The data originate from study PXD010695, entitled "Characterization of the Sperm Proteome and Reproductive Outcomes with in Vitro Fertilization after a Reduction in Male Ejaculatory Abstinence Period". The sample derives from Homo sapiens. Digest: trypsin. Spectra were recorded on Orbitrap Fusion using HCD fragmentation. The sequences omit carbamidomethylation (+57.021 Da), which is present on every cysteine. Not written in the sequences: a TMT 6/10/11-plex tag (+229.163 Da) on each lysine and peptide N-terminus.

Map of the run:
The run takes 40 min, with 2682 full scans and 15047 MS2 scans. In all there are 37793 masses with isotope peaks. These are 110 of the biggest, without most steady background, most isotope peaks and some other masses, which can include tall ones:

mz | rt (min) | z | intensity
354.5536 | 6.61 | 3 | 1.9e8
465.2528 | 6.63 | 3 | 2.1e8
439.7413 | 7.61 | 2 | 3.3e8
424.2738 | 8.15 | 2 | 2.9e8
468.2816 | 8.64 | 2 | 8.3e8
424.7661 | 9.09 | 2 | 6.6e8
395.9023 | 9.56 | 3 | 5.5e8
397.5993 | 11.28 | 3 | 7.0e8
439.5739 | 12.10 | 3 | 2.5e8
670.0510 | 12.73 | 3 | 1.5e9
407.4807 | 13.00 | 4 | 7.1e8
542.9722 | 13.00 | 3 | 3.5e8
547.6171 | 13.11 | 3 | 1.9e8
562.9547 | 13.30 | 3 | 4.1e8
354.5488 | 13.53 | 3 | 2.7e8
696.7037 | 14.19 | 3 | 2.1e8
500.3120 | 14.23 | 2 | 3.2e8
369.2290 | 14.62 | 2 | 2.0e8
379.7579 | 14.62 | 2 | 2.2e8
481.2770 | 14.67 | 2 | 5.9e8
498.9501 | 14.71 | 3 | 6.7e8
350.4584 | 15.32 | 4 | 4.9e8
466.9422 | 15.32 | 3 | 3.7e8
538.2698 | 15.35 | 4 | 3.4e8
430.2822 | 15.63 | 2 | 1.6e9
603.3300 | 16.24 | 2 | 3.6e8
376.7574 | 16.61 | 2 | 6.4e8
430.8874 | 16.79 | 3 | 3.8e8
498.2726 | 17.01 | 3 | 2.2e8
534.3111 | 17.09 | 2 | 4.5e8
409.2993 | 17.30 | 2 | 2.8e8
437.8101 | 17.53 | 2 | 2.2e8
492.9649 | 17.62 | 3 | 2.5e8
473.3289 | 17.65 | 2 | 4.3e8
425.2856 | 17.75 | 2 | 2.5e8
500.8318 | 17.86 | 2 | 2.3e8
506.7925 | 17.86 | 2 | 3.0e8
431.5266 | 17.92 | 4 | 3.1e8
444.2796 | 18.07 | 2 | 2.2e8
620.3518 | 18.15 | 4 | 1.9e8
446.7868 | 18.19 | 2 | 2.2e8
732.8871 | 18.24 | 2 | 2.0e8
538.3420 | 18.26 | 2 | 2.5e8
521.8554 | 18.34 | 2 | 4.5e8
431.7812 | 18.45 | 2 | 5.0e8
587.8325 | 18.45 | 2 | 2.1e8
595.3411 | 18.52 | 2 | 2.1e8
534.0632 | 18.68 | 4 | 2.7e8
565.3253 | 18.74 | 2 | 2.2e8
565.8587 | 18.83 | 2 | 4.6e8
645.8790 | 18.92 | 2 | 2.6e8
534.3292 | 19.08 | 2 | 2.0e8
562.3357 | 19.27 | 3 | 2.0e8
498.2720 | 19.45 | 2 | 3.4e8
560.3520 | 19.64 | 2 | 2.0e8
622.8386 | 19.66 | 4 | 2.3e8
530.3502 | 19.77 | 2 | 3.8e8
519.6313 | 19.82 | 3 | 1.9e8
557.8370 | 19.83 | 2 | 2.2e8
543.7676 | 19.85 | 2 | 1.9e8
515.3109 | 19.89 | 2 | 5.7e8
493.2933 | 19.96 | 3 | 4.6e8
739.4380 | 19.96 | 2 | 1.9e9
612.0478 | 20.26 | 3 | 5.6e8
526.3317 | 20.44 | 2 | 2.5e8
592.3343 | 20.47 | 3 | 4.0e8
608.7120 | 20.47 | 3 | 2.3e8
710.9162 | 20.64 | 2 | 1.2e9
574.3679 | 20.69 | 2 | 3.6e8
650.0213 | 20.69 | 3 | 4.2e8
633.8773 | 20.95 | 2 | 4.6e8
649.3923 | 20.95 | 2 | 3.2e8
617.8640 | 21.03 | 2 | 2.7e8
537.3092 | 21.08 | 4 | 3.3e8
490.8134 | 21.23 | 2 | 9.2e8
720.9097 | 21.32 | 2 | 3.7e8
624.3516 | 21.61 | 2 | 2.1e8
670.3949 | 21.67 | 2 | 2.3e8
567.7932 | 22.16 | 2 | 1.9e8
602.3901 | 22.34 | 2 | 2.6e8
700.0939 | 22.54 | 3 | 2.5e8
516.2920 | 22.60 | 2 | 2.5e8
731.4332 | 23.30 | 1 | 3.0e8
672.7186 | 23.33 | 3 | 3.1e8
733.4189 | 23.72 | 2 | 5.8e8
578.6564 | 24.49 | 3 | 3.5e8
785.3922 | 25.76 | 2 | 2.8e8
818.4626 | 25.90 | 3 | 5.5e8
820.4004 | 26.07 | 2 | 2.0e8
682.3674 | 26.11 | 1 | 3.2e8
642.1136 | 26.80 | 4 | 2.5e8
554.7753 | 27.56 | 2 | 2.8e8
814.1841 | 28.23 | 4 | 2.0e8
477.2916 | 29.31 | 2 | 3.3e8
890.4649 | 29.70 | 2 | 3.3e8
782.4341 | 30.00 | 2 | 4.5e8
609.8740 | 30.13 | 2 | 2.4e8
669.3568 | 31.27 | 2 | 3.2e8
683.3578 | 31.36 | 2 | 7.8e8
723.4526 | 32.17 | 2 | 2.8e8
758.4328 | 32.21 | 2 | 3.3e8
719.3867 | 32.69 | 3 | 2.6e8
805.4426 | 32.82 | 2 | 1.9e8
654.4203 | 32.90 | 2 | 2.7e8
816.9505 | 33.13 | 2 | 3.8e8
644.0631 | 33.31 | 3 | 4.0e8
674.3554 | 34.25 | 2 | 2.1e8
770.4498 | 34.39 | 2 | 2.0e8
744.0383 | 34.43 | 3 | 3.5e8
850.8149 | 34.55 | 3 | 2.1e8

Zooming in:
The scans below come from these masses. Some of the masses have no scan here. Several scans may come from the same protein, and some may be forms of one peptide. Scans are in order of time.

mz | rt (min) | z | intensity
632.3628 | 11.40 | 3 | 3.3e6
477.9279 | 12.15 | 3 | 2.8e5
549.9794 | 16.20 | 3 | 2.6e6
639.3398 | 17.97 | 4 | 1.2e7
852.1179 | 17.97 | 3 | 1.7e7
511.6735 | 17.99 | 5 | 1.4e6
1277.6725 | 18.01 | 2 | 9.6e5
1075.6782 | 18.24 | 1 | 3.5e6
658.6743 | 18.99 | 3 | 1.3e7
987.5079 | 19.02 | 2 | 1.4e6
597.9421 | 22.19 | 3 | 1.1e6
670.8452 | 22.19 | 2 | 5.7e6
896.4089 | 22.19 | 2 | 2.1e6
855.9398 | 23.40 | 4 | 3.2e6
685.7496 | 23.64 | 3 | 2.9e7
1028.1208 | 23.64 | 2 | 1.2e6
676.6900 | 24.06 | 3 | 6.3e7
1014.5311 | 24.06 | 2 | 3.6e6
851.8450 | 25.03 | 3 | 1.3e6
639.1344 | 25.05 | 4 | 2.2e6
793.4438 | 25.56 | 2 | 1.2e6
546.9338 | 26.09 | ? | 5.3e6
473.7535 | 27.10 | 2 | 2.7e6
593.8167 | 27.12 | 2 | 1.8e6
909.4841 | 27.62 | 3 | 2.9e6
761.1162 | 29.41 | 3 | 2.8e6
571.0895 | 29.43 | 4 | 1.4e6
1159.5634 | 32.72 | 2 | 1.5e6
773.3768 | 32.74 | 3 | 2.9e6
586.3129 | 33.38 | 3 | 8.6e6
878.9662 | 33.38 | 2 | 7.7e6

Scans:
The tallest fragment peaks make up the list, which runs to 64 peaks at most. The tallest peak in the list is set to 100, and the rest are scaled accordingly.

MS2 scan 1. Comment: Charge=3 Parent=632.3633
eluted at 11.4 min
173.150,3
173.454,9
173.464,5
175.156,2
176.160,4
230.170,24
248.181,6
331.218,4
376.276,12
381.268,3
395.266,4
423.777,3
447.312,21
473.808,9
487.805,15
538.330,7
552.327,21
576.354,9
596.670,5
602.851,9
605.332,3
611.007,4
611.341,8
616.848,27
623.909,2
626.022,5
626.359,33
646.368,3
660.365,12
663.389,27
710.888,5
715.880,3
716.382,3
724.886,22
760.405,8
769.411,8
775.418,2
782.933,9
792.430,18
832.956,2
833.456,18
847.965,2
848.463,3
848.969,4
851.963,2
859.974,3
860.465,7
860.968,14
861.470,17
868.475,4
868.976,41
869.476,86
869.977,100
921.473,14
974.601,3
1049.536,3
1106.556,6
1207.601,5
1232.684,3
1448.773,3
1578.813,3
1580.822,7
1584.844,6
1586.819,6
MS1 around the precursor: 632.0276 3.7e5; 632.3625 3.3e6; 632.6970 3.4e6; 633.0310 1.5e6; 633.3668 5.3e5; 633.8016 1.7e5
Labelled peaks: 230.170: tag ion, 331.218: b1, 376.276: y1, 395.266: b3^2+, 423.777: b4^2+, 447.312: y2, 487.805: b5^2+, 552.327: b6^2+, 576.354: y3, 616.848: b7^2+, 626.359: p-18^3+, 660.365: b8^2+, 663.389: y4, 715.880: b9-18^2+, 716.382: b9-18^2+ iso1, 724.886: b9^2+, 760.405: b10^2+, 782.933: y10^2+, 792.430: y5, 921.473: y6, 974.601: b5, 1049.536: y7, 1106.556: y8, 1207.601: y9, 1232.684: b7, 1448.773: b9
Possible identities:
1. TKTGQEESEAK - high, 99%

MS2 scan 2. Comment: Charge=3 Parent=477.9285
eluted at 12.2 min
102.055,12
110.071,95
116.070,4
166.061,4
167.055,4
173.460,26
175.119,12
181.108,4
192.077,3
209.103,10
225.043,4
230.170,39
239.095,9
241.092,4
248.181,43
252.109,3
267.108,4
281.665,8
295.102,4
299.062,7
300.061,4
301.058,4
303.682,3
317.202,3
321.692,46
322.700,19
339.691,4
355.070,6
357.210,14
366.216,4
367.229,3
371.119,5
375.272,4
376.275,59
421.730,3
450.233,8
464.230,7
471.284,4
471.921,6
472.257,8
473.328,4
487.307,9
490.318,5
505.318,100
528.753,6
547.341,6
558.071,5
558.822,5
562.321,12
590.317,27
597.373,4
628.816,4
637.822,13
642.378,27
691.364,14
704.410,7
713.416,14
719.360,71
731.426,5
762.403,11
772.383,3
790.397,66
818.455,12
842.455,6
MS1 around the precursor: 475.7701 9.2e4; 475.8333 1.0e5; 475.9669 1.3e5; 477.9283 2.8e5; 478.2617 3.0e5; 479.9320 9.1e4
Labelled peaks: 102.055: Imm-E, 110.071: Imm-H, 181.108: int(AH-28), 209.103: int(AH), 230.170: tag ion, 267.108: int(HE), 317.202: b1, 321.692: y3^2+, 357.210: y4^2+, 376.275: y1, 421.730: y5^2+, 464.230: b6^2+, 471.921: p-18^3+, 472.257: p-18^3+ iso1, 487.307: y2-18, 505.318: y2, 528.753: b7^2+, 562.321: a3, 590.317: b3, 642.378: y3, 691.364: a4, 713.416: y4, 719.360: b4, 762.403: a5, 772.383: b5-18, 790.397: b5, 842.455: y5
Possible identities:
1. SCIEAHEK - high, 99%

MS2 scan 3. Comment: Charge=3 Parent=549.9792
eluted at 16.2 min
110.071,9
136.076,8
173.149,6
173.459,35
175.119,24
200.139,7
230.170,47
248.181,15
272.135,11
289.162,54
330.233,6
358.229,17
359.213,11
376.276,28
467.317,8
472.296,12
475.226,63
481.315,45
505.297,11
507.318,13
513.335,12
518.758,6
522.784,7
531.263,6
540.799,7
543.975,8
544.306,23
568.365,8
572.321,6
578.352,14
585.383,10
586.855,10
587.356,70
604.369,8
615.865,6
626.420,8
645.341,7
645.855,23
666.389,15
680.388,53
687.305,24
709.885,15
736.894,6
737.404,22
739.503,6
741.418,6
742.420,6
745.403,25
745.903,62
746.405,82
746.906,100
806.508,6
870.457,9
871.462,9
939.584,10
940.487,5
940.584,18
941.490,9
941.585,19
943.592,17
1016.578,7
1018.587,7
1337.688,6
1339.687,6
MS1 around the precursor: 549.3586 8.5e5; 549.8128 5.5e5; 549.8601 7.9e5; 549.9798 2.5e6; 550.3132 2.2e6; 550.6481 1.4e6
Labelled peaks: 175.119: y1, 230.170: tag ion, 272.135: y2-17, 289.162: y2, 330.233: a1, 358.229: b1, 475.226: y4, 481.315: b4^2+, 505.297: b2, 522.784: y7^2+, 543.975: p-18^3+, 544.306: p-17^3+, 572.321: y8^2+, 578.352: b6-18^2+, 587.356: b6^2+, 604.369: b3, 615.865: b7^2+, 645.855: y9^2+, 680.388: b8^2+, 687.305: y6, 737.404: b9^2+
Possible identities:
1. QFVKPDGENR - high, 99%

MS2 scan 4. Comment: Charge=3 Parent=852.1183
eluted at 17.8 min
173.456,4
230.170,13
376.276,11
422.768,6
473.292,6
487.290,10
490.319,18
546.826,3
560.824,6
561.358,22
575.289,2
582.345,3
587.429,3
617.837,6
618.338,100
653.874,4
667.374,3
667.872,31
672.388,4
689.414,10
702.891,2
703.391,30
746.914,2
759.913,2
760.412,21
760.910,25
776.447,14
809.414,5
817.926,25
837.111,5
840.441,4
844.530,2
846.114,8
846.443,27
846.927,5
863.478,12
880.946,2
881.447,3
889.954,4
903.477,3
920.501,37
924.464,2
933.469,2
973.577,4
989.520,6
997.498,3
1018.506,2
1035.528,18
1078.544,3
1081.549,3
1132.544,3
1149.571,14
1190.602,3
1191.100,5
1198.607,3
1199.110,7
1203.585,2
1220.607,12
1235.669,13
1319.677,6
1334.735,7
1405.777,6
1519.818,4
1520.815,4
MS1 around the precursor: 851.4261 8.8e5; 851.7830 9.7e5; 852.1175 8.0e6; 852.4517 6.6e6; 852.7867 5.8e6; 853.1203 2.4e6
Labelled peaks: 230.170: tag ion, 376.276: y1, 422.768: b3^2+, 473.292: y2-17, 487.290: b4^2+, 490.319: y2, 560.824: b5^2+, 561.358: y3, 575.289: y9^2+, 587.429: b1, 618.338: b6^2+, 667.872: b7^2+, 672.388: y4-17, 689.414: y4, 703.391: b8^2+, 760.412: b9^2+, 760.910: b9^2+ iso1, 776.447: y5, 809.414: b10-17^2+, 817.926: b10^2+, 844.530: b3, 846.114: p-18^3+, 846.443: b11^2+, 863.478: y6, 880.946: b12-18^2+, 881.447: b12-17^2+, 889.954: b12^2+, 903.477: y7-17, 920.501: y7, 924.464: b13-18^2+, 933.469: b13^2+, 973.577: b4, 997.498: b14^2+, 1018.506: y8-17, 1035.528: y8, 1132.544: y9-17, 1149.571: y9, 1203.585: y10-17, 1220.607: y10, 1235.669: b6, 1319.677: y11, 1334.735: b7, 1405.777: b8, 1519.818: b9, 1520.815: b9 iso1
Possible identities:
1. KQEEFDVANN[Deamidated]GSSQANK - high, 99%

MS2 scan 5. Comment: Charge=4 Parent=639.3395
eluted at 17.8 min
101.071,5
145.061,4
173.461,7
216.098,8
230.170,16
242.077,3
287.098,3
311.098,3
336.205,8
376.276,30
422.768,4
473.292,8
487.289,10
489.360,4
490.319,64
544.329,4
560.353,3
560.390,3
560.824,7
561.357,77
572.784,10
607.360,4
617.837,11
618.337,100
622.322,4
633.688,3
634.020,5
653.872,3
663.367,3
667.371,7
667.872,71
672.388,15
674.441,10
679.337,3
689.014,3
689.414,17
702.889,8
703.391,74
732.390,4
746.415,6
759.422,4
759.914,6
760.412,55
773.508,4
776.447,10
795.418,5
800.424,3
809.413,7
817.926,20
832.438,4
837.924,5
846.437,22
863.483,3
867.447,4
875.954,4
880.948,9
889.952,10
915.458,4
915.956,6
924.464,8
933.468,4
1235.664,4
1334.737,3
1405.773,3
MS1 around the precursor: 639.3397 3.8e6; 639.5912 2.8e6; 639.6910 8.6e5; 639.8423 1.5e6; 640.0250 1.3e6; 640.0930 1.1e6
Same neutral mass as scan 4, in a different charge state and at about the same time. The peaks in common include scan 4's b12^2+, b13^2+, y1, y2, y3, y4, y5 and y6.
Labelled peaks: 101.071: Imm-Q, 145.061: int(GS), 216.098: int(SQ), 230.170: tag ion, 287.098: int(NN[Deamidated]G), 376.276: y1, 422.768: b3^2+, 473.292: y2-17, 487.289: b4^2+, 490.319: y2, 544.329: y3-17, 560.824: b5^2+, 561.357: y3, 618.337: b6^2+, 667.872: b7^2+, 672.388: y4-17, 689.414: y4, 703.391: b8^2+, 759.422: y5-17, 760.412: b9^2+, 776.447: y5, 809.413: b10-17^2+, 817.926: b10^2+, 837.924: b11-17^2+, 846.437: b11^2+, 863.483: y6, 880.948: b12-18^2+, 889.952: b12^2+, 924.464: b13-18^2+, 933.468: b13^2+, 1235.664: b6, 1334.737: b7, 1405.773: b8
Possible identities:
1. KQEEFDVANN[Deamidated]GSSQANK - high, 98%

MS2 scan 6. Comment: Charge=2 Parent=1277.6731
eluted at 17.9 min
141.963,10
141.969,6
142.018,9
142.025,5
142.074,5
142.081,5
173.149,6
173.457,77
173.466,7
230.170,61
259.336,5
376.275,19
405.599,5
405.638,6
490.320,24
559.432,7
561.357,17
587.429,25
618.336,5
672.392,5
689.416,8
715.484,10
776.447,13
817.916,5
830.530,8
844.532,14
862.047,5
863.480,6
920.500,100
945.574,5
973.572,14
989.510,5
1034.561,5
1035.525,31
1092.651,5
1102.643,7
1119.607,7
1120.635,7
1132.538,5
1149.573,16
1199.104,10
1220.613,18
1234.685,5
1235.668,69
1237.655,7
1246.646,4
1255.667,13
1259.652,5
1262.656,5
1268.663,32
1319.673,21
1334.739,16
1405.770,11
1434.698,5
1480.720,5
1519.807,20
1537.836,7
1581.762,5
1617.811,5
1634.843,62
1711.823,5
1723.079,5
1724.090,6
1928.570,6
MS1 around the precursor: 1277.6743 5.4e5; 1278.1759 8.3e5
Same neutral mass as scan 4, at another charge and at about the same time. Shared peaks include scan 4's y4, y5, y6, y7, y8, y9, y10 and y11.
Labelled peaks: 230.170: tag ion, 376.275: y1, 490.320: y2, 559.432: a1, 561.357: y3, 587.429: b1, 672.392: y4-17, 689.416: y4, 715.484: b2, 776.447: y5, 817.916: b10^2+, 844.532: b3, 863.480: y6, 920.500: y7, 945.574: a4, 973.572: b4, 1035.525: y8, 1092.651: a5, 1102.643: b5-18, 1120.635: b5, 1132.538: y9-17, 1149.573: y9, 1220.613: y10, 1235.668: b6, 1268.663: p-18^2+, 1319.673: y11, 1334.739: b7, 1405.770: b8, 1434.698: y12, 1519.807: b9, 1581.762: y13, 1617.811: b10-17, 1634.843: b10
Possible identities:
1. KQEEFDVANN[Deamidated]GSSQANK - high, 99%

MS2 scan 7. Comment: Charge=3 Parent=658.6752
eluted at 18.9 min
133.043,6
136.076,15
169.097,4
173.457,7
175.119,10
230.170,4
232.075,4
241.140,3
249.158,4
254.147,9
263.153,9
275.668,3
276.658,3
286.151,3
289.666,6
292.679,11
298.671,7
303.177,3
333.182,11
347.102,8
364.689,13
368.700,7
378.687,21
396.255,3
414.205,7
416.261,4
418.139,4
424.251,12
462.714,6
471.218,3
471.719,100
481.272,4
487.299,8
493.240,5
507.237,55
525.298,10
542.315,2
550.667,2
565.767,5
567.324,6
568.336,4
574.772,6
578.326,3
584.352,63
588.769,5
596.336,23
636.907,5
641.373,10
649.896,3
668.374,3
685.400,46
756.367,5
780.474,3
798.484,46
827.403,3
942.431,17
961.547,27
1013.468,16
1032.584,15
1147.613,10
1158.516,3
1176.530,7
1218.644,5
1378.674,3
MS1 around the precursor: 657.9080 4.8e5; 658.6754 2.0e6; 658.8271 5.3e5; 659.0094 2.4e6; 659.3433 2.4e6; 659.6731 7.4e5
Labelled peaks: 133.043: Imm-C(cam), 136.076: Imm-Y, 169.097: int(PA), 175.119: y1, 230.170: tag ion, 232.075: int(AC), 254.147: b3-18^2+, 263.153: b3^2+, 286.151: y2-17, 289.666: b4-18^2+, 292.679: y5^2+, 298.671: b4^2+, 303.177: y2, 347.102: int(CAD), 378.687: b5^2+, 396.255: a2, 414.205: b6^2+, 416.261: y3, 418.139: int(ACAD), 424.251: b2, 462.714: b7-18^2+, 471.719: b7^2+, 481.272: y8^2+, 487.299: y4, 507.237: b8^2+, 525.298: b3, 567.324: y5-17, 578.326: b4-18, 584.352: y5, 588.769: b9^2+, 596.336: b4, 668.374: y6-17, 685.400: y6, 756.367: b5, 780.474: y7-18, 798.484: y7, 827.403: b6, 942.431: b7, 961.547: y8, 1013.468: b8, 1032.584: y9, 1147.613: y10, 1158.516: b9-18, 1176.530: b9, 1218.644: y11, 1378.674: y12
Possible identities:
1. GHTACADAYLTPAIQR - high, 99%

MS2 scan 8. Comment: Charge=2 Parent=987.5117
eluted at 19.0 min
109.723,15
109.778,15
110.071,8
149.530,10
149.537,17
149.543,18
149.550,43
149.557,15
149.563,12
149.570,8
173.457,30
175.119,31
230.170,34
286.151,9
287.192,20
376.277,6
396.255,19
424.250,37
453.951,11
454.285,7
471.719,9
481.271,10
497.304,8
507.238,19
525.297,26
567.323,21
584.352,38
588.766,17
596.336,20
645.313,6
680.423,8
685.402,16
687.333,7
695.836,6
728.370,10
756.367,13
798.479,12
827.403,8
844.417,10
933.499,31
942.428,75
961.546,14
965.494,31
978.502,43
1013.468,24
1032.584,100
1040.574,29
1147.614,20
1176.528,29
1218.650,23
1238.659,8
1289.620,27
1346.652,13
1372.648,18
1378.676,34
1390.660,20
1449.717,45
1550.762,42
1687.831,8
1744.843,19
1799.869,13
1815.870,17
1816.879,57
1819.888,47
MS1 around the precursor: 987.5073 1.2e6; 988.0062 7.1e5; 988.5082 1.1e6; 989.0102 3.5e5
Same neutral mass as scan 7, in a different charge state and at about the same time. Shared peaks include scan 7's y6, y7, y8, y8^2+, y9, y10, y11 and y12.
Labelled peaks: 110.071: Imm-H, 175.119: y1, 230.170: tag ion, 286.151: y2-17, 287.192: b1, 396.255: a2, 424.250: b2, 481.271: y8^2+, 497.304: a3, 507.238: b8^2+, 525.297: b3, 567.323: y5-17, 584.352: y5, 588.766: b9^2+, 596.336: b4, 645.313: b10^2+, 685.402: y6, 695.836: b11^2+, 728.370: a5, 756.367: b5, 798.479: y7, 827.403: b6, 844.417: y15^2+, 942.428: b7, 961.546: y8, 978.502: p-18^2+, 1013.468: b8, 1032.584: y9, 1147.614: y10, 1176.528: b9, 1218.650: y11, 1289.620: b10, 1372.648: b11-18, 1378.676: y12, 1390.660: b11, 1449.717: y13, 1550.762: y14, 1687.831: y15
Possible identities:
1. GHTACADAYLTPAIQR - high, 99%

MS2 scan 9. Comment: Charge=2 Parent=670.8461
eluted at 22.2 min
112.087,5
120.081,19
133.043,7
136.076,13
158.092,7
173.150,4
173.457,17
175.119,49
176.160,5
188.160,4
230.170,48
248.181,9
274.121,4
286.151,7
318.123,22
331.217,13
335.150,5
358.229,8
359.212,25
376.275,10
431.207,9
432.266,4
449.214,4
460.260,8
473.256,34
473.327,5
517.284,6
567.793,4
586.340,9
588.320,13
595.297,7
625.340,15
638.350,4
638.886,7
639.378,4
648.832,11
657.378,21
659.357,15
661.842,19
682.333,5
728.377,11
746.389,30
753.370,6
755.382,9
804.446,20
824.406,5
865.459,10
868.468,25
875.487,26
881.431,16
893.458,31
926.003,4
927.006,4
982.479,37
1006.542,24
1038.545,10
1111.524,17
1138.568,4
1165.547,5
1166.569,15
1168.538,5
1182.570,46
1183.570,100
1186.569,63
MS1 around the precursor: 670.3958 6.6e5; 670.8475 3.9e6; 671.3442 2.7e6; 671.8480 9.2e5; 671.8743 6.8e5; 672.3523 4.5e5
Labelled peaks: 112.087: Imm-R-17, 120.081: Imm-F, 133.043: Imm-C(cam), 158.092: y1-17, 175.119: y1, 230.170: tag ion, 318.123: y2-17, 331.217: a1, 335.150: y2, 359.212: b1, 431.207: y3-17, 432.266: a2, 460.260: b2, 517.284: b3, 588.320: b4, 595.297: y4, 659.357: b5, 661.842: p-18^2+, 682.333: y5, 728.377: b6-18, 746.389: b6, 753.370: y6, 824.406: y7, 865.459: a7, 881.431: y8, 893.458: b7, 982.479: y9, 1006.542: b8, 1166.569: b9
Possible identities:
1. ETGAASFLCR - high, 99%
Likely co-fragmented peptide: QDIAFAYQR (2+), giving 473.256: b2, 586.340: b3, 657.378: b4, 755.382: y6, 804.446: b5, 868.468: y7, 875.487: b6, 1038.545: b7

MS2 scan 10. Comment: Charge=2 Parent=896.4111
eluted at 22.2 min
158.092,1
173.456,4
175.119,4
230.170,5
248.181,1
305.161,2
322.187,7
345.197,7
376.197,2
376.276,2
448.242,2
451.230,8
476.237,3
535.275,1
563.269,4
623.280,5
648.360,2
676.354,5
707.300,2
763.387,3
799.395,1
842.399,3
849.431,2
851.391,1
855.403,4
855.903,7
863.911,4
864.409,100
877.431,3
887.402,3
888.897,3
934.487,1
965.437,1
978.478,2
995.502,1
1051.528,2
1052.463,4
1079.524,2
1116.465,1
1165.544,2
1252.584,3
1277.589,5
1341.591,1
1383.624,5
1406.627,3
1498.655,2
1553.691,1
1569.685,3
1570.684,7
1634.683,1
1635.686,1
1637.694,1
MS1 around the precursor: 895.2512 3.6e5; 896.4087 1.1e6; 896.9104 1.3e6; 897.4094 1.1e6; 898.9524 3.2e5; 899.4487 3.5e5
Labelled peaks: 158.092: y1-17, 175.119: y1, 230.170: tag ion, 305.161: y2-17, 322.187: y2, 345.197: b1, 448.242: a2, 451.230: y3, 476.237: b2, 535.275: a3, 563.269: b3, 648.360: a4, 676.354: b4, 763.387: b5, 849.431: a6, 851.391: y7-64, 864.409: p-64^2+, 877.431: b6, 887.402: p-18^2+, 965.437: y8-64, 978.478: b7, 1051.528: a8, 1052.463: y9-64, 1079.524: b8, 1116.465: y9, 1165.544: y10-64, 1252.584: y11-64, 1277.589: b10-64, 1341.591: b10, 1383.624: y12-64, 1406.627: b11-64, 1553.691: b12-64
Possible identities:
1. DMSISNTTM[Oxidation]DEFR - high, 99%

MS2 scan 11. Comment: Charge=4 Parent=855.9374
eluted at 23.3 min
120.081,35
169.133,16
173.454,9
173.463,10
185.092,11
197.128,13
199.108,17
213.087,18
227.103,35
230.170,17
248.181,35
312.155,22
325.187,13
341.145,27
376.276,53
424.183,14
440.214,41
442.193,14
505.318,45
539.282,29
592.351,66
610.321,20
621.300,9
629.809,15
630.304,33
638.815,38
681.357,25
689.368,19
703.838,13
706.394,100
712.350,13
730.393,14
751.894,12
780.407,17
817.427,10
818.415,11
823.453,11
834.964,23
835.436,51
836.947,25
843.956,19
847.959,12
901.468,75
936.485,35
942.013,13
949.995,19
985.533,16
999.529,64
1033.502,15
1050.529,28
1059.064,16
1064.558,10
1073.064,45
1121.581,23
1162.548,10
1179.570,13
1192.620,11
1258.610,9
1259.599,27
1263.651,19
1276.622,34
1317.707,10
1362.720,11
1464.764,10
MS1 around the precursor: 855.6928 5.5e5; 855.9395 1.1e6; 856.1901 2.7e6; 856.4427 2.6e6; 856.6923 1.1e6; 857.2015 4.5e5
Labelled peaks: 120.081: Imm-F, 169.133: int(PV-28), 185.092: int(PS), 197.128: int(PV), 199.108: int(EP-28), 227.103: int(EP), 230.170: tag ion, 325.187: int(PVQ), 341.145: int(PEN), 376.276: y1, 442.193: int(PENT), 505.318: y2, 592.351: y3, 629.809: y9-18^2+, 630.304: y9-17^2+, 638.815: y9^2+, 689.368: y4-17, 703.838: y10-17^2+, 706.394: y4, 712.350: y10^2+, 751.894: b13^2+, 780.407: b14^2+, 817.427: y5-18, 818.415: y5-17, 835.436: y5, 836.947: b15^2+, 901.468: b16^2+, 936.485: y6, 949.995: b17^2+, 999.529: b18^2+, 1033.502: y7-17, 1050.529: y7, 1064.558: b19-17^2+, 1073.064: b19^2+, 1121.581: b20^2+, 1162.548: y8-17, 1179.570: y8, 1258.610: y9-18, 1259.599: y9-17, 1276.622: y9
Possible identities:
1. DPVQVAAPSDHGVGIEPVFPENTENSEK - high, 99%

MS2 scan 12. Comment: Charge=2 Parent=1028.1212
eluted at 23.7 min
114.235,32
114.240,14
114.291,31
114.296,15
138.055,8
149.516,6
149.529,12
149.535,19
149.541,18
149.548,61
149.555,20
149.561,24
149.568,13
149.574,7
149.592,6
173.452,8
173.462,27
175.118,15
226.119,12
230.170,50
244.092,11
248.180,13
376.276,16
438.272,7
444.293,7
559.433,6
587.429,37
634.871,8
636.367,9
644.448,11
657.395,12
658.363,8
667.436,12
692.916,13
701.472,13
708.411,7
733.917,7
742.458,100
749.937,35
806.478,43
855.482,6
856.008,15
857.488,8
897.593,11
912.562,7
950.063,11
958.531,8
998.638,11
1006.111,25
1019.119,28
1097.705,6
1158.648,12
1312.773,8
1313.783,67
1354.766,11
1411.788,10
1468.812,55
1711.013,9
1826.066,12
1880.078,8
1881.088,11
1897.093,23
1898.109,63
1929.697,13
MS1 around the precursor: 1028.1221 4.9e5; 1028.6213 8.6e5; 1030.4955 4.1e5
Labelled peaks: 175.118: y1, 230.170: tag ion, 444.293: y4, 559.433: a1, 587.429: b1, 644.448: b2, 657.395: b9^2+, 692.916: b10^2+, 701.472: b3, 742.458: y7, 749.937: b11^2+, 806.478: b12^2+, 856.008: b13^2+, 857.488: y8, 897.593: b5, 912.562: b14^2+, 958.531: y9, 998.638: b6, 1019.119: p-18^2+, 1097.705: b7, 1158.648: y11, 1313.783: b9, 1354.766: y13, 1411.788: y14, 1468.812: y15, 1711.013: b13
Possible identities:
1. KGGPVTVTDANLVLGR - high, 99%

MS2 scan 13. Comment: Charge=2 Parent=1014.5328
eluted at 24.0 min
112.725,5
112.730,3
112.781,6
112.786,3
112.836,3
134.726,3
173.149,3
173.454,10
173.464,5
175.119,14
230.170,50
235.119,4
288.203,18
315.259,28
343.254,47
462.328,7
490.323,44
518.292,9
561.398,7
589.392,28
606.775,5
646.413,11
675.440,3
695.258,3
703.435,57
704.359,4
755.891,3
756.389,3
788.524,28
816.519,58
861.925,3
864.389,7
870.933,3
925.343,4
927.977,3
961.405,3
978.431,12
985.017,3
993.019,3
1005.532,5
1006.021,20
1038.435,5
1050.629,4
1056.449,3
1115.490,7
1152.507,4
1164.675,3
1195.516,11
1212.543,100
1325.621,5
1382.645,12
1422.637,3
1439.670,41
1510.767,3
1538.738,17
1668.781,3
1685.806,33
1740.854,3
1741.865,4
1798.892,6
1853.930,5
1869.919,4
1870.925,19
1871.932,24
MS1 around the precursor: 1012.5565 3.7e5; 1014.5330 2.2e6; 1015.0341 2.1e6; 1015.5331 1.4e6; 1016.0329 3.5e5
Labelled peaks: 175.119: y1, 230.170: tag ion, 235.119: int(PH), 288.203: y2, 315.259: a1, 343.254: b1, 462.328: a2, 490.323: b2, 518.292: y4, 561.398: a3, 589.392: b3, 606.775: y10^2+, 646.413: b4, 675.440: a5, 695.258: int(PHNCGE), 703.435: b5, 704.359: y6, 755.891: b12^2+, 756.389: b12^2+ iso1, 788.524: a6, 816.519: b6, 861.925: b14-18^2+, 864.389: y7, 870.933: b14^2+, 961.405: y8-17, 978.431: y8, 1005.532: p-18^2+, 1006.021: p-17^2+, 1050.629: b8, 1115.490: y9, 1164.675: b9, 1195.516: y10-17, 1212.543: y10, 1325.621: y11, 1382.645: y12, 1422.637: y13-17, 1439.670: y13, 1510.767: b12, 1538.738: y14, 1668.781: y15-17, 1685.806: y15, 1740.854: b14, 1741.865: b14 iso1, 1853.930: b15
Possible identities:
1. IFVGGIPHNCGETELR - high, 99%

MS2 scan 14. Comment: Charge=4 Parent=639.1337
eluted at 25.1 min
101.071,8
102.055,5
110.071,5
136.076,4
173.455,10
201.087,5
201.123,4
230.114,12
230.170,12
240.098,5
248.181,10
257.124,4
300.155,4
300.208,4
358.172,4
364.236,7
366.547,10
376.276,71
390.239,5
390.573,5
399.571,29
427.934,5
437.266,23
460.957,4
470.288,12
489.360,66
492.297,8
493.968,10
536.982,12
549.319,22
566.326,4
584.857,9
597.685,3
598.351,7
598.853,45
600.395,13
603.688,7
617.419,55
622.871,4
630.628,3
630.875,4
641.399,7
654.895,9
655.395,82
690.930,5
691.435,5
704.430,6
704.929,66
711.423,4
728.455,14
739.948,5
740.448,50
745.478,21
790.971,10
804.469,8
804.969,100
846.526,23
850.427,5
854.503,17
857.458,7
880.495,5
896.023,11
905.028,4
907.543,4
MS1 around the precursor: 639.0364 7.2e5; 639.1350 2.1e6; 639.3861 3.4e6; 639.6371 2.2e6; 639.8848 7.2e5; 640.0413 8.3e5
Labelled peaks: 101.071: Imm-Q, 102.055: Imm-E, 110.071: Imm-H, 201.087: int(AE), 201.123: int(VT), 230.114: int(TQ), 230.170: tag ion, 257.124: int(QQ), 300.155: int(VAE), 358.172: int(TQQ), 366.547: b5^3+, 376.276: y1, 399.571: b6^3+, 437.266: b7^3+, 470.288: b8^3+, 489.360: y2, 492.297: b4^2+, 493.968: b9^3+, 536.982: b10^3+, 549.319: b5^2+, 598.853: b6^2+, 600.395: y3-17, 603.688: b12^3+, 617.419: y3, 622.871: y9^2+, 655.395: b7^2+, 704.929: b8^2+, 728.455: y4-17, 740.448: b9^2+, 745.478: y4, 804.969: b10^2+, 846.526: b3, 854.503: b11^2+, 896.023: b12-18^2+, 905.028: b12^2+
Possible identities:
1. KMQHNVLVAEVTQQLK - high, 99%

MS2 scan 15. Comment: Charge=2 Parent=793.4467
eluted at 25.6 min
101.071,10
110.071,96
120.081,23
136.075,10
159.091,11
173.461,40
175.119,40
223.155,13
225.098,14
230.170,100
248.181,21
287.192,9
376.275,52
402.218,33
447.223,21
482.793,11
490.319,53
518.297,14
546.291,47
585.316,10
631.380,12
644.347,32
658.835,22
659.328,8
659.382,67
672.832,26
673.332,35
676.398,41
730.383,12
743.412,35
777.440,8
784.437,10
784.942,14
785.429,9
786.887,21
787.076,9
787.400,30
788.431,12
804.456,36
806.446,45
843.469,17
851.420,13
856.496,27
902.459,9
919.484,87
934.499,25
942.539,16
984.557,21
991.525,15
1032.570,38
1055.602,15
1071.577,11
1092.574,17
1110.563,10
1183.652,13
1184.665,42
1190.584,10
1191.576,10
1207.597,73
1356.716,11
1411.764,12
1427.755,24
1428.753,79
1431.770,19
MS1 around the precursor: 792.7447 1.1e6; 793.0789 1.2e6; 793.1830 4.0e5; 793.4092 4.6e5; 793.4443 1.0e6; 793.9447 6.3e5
Labelled peaks: 101.071: Imm-Q, 175.119: y1, 230.170: tag ion, 287.192: b1, 402.218: b2, 644.347: b4, 730.383: y6, 743.412: b5, 784.437: p-18^2+, 784.942: p-18^2+ iso1, 843.469: y7, 856.496: b6, 942.539: y8, 984.557: b7, 1055.602: b8, 1071.577: y9, 1183.652: b9, 1184.665: y10, 1411.764: b11
Possible identities:
1. GDLEVLQAQVER - fairly high, 90%
Likely co-fragmented peptide: GCVIFQGTDHIDQWNK (3+), giving 376.275: y1, 447.223: b2, 490.319: y2, 546.291: b3, 676.398: y3, 804.456: y4, 806.446: b5, 919.484: y5, 934.499: b6, 991.525: b7, 1032.570: y6, 1092.574: b8, 1207.597: b9

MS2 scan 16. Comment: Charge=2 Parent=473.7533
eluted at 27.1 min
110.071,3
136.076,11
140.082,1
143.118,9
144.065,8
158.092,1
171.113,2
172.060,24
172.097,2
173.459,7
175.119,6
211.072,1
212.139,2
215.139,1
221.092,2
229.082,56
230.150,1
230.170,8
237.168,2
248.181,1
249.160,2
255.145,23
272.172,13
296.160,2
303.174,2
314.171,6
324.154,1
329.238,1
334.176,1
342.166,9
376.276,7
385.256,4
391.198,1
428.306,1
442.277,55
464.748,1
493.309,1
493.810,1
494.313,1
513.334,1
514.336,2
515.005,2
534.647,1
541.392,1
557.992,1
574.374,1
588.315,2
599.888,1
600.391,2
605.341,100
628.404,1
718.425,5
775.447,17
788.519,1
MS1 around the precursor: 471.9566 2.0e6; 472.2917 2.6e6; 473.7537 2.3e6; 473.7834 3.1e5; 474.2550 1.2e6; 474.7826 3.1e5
Labelled peaks: -
Possible identities: no peptide assigned

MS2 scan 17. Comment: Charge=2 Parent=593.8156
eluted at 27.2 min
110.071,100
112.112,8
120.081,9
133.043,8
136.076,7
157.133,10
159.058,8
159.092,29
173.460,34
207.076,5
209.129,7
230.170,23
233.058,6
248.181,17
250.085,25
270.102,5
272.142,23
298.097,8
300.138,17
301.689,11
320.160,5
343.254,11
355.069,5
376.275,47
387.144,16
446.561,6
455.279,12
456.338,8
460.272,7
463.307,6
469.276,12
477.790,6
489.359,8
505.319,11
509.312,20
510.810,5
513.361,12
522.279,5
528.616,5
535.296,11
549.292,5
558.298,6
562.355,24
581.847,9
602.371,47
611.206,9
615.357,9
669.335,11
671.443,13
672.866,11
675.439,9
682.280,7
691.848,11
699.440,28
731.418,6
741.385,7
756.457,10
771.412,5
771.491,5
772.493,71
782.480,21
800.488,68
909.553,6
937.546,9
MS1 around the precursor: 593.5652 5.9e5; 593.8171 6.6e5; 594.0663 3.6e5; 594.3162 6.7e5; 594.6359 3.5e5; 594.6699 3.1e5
Labelled peaks: 110.071: Imm-H, 133.043: Imm-C(cam), 159.092: Imm-W, 230.170: tag ion, 250.085: y2, 343.254: b1, 387.144: y3, 456.338: b2, 460.272: b6-18^2+, 469.276: b6^2+, 513.361: b3, 549.292: b7^2+, 671.443: a4, 699.440: b4, 772.493: a5, 782.480: b5-18, 800.488: b5, 909.553: a6, 937.546: b6
Possible identities:
1. LLGWTHCA - high, 99%

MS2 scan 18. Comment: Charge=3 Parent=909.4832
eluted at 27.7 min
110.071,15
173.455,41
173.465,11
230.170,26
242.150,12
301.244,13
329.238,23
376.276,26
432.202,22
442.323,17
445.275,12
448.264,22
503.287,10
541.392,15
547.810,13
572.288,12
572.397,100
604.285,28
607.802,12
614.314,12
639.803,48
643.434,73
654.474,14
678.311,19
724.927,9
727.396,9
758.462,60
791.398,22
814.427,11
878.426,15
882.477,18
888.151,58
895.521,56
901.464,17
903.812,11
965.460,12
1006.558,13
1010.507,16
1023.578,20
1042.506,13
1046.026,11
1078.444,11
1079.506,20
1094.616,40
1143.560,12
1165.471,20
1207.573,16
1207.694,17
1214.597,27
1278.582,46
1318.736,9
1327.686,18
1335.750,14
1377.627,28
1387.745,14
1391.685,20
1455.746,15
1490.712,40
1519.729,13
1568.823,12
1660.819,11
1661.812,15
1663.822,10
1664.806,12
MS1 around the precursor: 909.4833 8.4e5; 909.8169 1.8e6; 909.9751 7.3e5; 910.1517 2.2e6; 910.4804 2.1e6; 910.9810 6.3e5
Labelled peaks: 110.071: Imm-H, 230.170: tag ion, 242.150: int(IQ), 376.276: y1, 448.264: y6^2+, 503.287: y7-18^2+, 547.810: y8^2+, 572.397: y3, 614.314: b3-64, 643.434: y4, 678.311: b3, 724.927: y11^2+, 727.396: b4-64, 758.462: y5, 791.398: b4, 814.427: b5-64, 878.426: b5, 888.151: p-64^3+, 895.521: y6, 901.464: b6-64, 903.812: p-17^3+, 965.460: b6, 1006.558: y7-17, 1023.578: y7, 1042.506: b16^2+, 1079.506: b7, 1094.616: y8, 1143.560: b8-64, 1207.573: b8, 1207.694: y9, 1214.597: b9-64, 1318.736: y10-17, 1327.686: b10-64, 1335.750: y10, 1391.685: b10, 1455.746: b11-64, 1519.729: b11, 1568.823: b12-64
Possible identities:
1. M[Oxidation]WDLSSNQAIQIAQHDAPVK - high, 99%

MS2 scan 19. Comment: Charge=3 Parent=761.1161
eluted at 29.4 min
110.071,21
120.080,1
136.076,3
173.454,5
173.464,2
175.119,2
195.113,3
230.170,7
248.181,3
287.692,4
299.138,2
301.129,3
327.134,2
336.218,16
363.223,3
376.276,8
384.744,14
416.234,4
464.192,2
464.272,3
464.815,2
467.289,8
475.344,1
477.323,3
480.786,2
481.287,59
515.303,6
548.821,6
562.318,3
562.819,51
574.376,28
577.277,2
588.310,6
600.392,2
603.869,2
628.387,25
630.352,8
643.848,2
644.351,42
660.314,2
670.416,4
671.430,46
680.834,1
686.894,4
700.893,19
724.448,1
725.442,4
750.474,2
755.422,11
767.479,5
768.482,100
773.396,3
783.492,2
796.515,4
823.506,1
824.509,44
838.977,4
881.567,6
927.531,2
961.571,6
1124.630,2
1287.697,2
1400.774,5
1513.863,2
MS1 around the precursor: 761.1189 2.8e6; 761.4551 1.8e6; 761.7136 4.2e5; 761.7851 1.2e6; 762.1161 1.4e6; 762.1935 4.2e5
Labelled peaks: 110.071: Imm-H, 136.076: Imm-Y, 195.113: int(PP), 230.170: tag ion, 287.692: y3^2+, 299.138: int(YY-28), 301.129: int(HY), 327.134: int(YY), 336.218: y4^2+, 376.276: y1, 384.744: y5^2+, 416.234: b2, 464.192: int(HYY), 477.323: y2, 481.287: b7^2+, 515.303: b3, 562.819: b8^2+, 574.376: y3, 577.277: int(HYYL), 600.392: a4, 628.387: b4, 644.351: b9^2+, 660.314: int(PVHYY), 671.430: y4, 700.893: b10^2+, 725.442: b5, 750.474: y5-18, 768.482: y5, 773.396: int(PVHYYL), 796.515: a6, 824.509: b6, 881.567: y6, 961.571: b7, 1124.630: b8, 1287.697: b9, 1400.774: b10, 1513.863: b11
Possible identities:
1. ADVIPVHYYLIPPPTK - high, 99%

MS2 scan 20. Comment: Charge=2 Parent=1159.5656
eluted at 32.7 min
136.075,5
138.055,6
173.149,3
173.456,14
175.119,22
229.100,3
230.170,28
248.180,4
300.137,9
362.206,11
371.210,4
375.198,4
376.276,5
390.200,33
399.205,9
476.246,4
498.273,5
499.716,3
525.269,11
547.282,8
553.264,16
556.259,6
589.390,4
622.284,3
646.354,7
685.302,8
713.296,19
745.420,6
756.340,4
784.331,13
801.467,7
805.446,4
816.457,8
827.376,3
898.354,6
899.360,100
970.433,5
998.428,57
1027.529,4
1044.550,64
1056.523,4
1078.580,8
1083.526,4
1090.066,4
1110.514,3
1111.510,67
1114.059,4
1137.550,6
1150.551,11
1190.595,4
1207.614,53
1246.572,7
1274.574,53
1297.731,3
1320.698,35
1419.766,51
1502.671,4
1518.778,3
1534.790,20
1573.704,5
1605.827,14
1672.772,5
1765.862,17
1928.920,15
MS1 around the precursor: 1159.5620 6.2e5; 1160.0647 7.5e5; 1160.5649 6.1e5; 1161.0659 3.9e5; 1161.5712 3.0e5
Labelled peaks: 136.075: Imm-Y, 175.119: y1, 229.100: int(PM), 230.170: tag ion, 300.137: int(PMA), 362.206: a1, 375.198: y3, 390.200: b1, 399.205: int(PMAV), 476.246: y4, 498.273: int(PMAVV), 525.269: a2, 547.282: y5, 553.264: b2, 646.354: y6, 685.302: a3, 713.296: b3, 745.420: y7, 756.340: a4, 784.331: b4, 816.457: y8, 899.360: b5, 970.433: a6, 998.428: b6, 1027.529: y10-17, 1044.550: y10, 1111.510: b7, 1150.551: p-18^2+, 1190.595: y11-17, 1207.614: y11, 1246.572: a8, 1274.574: b8, 1320.698: y12, 1419.766: y13, 1502.671: b10, 1534.790: y14, 1573.704: b11, 1605.827: y15, 1672.772: b12, 1765.862: y16, 1928.920: y17
Possible identities:
1. CYCADVIYPMAVVATAER - high, 99%

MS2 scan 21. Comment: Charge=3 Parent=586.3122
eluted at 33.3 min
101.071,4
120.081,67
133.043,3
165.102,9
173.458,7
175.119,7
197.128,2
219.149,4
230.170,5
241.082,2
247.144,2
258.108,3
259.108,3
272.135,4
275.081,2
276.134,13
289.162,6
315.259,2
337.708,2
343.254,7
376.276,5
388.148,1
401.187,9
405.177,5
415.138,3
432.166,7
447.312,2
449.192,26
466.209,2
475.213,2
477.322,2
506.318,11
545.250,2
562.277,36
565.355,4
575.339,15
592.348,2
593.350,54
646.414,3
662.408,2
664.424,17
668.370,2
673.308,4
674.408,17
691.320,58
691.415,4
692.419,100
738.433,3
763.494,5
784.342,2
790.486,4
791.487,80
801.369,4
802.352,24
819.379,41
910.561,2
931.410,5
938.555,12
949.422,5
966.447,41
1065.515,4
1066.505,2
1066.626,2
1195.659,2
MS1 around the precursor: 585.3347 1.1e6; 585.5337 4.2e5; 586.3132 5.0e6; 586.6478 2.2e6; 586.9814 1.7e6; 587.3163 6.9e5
Labelled peaks: 101.071: Imm-Q, 120.081: Imm-F, 133.043: Imm-C(cam), 175.119: y1, 219.149: int(VF-28), 230.170: tag ion, 247.144: int(VF), 258.108: int(QE), 272.135: y2-17, 275.081: int(CN), 276.134: int(FQ), 289.162: y2, 315.259: a1, 343.254: b1, 401.187: y6-18^2+, 405.177: int(FQE), 432.166: y3-17, 449.192: y3, 475.213: y7-17^2+, 506.318: b2, 545.250: y4-17, 562.277: y4, 565.355: a3, 575.339: b3-18, 593.350: b3, 664.424: a4, 673.308: y5-18, 674.408: b4-18, 691.320: y5, 692.419: b4, 763.494: a5, 791.487: b5, 801.369: y6-18, 802.352: y6-17, 819.379: y6, 910.561: a6, 938.555: b6, 949.422: y7-17, 966.447: y7, 1065.515: y8, 1195.659: b8
Possible identities:
1. LYSVVFQEICNR - high, 99%

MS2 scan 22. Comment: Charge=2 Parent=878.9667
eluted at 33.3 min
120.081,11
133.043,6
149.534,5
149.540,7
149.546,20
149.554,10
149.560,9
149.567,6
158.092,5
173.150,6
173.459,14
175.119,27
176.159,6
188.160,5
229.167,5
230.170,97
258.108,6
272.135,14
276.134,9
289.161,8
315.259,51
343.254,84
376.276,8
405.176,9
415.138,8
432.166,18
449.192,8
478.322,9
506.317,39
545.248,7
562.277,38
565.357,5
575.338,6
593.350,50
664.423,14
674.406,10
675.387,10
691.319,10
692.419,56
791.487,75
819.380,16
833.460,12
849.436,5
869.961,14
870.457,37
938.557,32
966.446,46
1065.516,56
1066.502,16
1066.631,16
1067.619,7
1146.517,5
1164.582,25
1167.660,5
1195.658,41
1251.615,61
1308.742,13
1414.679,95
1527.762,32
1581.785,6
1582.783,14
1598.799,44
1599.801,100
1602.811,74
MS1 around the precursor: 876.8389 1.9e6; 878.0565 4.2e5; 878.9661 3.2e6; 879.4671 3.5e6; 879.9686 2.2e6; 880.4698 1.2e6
The same neutral mass as scan 21, at another charge and at about the same time. Shared peaks include that scan's y1, y2, y3, y4, y5, y6, y7 and y8.
Labelled peaks: 120.081: Imm-F, 133.043: Imm-C(cam), 158.092: y1-17, 175.119: y1, 230.170: tag ion, 258.108: int(QE), 272.135: y2-17, 276.134: int(FQ), 289.161: y2, 315.259: a1, 343.254: b1, 405.176: int(FQE), 432.166: y3-17, 449.192: y3, 478.322: a2, 506.317: b2, 545.248: y4-17, 562.277: y4, 565.357: a3, 575.338: b3-18, 593.350: b3, 664.423: a4, 674.406: b4-18, 691.319: y5, 692.419: b4, 791.487: b5, 819.380: y6, 869.961: p-18^2+, 870.457: p-17^2+, 938.557: b6, 966.446: y7, 1065.516: y8, 1164.582: y9, 1167.660: a8, 1195.658: b8, 1251.615: y10, 1308.742: b9, 1414.679: y11
Possible identities:
1. LYSVVFQEICNR - high, 99%

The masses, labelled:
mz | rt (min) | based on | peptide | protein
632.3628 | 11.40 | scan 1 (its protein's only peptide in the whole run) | TKTGQEESEAK | ADAM30 (rests on one peptide)
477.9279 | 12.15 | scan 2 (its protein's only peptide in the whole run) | SCIEAHEK | MKRN1 (rests on one peptide)
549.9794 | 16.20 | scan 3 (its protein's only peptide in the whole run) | QFVKPDGENR | CCDC146 (rests on one peptide)
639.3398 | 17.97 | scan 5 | KQEEFDVANN[Deamidated]GSSQANK | TPP2
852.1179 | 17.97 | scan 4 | KQEEFDVANN[Deamidated]GSSQANK | TPP2
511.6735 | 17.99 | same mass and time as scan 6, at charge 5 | KQEEFDVANN[Deamidated]GSSQANK | TPP2
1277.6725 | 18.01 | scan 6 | KQEEFDVANN[Deamidated]GSSQANK | TPP2
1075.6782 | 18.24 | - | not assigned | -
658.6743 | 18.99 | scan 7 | GHTACADAYLTPAIQR | OPLAH
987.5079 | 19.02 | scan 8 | GHTACADAYLTPAIQR | OPLAH
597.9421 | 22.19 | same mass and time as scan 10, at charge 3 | DMSISNTTM[Oxidation]DEFR | CUL3
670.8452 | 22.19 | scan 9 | ETGAASFLCR | TPP2
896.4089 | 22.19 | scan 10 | DMSISNTTM[Oxidation]DEFR | CUL3
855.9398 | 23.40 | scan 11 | DPVQVAAPSDHGVGIEPVFPENTENSEK | TPP2
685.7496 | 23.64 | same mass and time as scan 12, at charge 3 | KGGPVTVTDANLVLGR | OPLAH
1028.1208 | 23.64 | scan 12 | KGGPVTVTDANLVLGR | OPLAH
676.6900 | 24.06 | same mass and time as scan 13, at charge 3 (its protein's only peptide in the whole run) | IFVGGIPHNCGETELR | DAZAP1 (rests on one peptide)
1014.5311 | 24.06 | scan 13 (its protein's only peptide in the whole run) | IFVGGIPHNCGETELR | DAZAP1 (rests on one peptide)
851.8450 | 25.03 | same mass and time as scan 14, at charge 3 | KMQHNVLVAEVTQQLK | CUL3
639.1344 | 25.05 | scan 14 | KMQHNVLVAEVTQQLK | CUL3
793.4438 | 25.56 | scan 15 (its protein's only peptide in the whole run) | GDLEVLQAQVER | TRPM4 (rests on one peptide)
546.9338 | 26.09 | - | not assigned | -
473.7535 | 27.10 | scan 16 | not assigned | -
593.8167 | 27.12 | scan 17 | LLGWTHCA | TPP2
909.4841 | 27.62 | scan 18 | M[Oxidation]WDLSSNQAIQIAQHDAPVK | RAE1
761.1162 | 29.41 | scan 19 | ADVIPVHYYLIPPPTK | TPP2
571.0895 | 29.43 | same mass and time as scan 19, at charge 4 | ADVIPVHYYLIPPPTK | TPP2
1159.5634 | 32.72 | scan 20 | CYCADVIYPMAVVATAER | RAE1
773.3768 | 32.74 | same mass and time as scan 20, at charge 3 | CYCADVIYPMAVVATAER | RAE1
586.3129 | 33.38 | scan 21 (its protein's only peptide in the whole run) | LYSVVFQEICNR | PUDP (rests on one peptide)
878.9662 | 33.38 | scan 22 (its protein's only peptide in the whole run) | LYSVVFQEICNR | PUDP (rests on one peptide)

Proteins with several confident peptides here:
- Scans 4, 5, 6, 9, 11, 17 and 19: 5 peptides of Tripeptidyl-peptidase 2 (TPP2, P29144). These scans cover residues 20-29, 152-168, 537-564, 984-999 and 1224-1231 of its 1249 residues.
- Scans 7, 8 and 12: 2 peptides of 5-oxoprolinase (OPLAH, O14841). These scans cover residues 232-247 and 385-400 of its 1288 residues.
- Scans 10 and 14: 2 peptides of Cullin-3 (CUL3, Q13618). These scans cover residues 476-488 and 716-731 of its 768 residues.
- Scans 18 and 20: 2 peptides of mRNA export factor RAE1 (RAE1, P78406). These scans cover residues 112-131 and 173-190 of its 368 residues.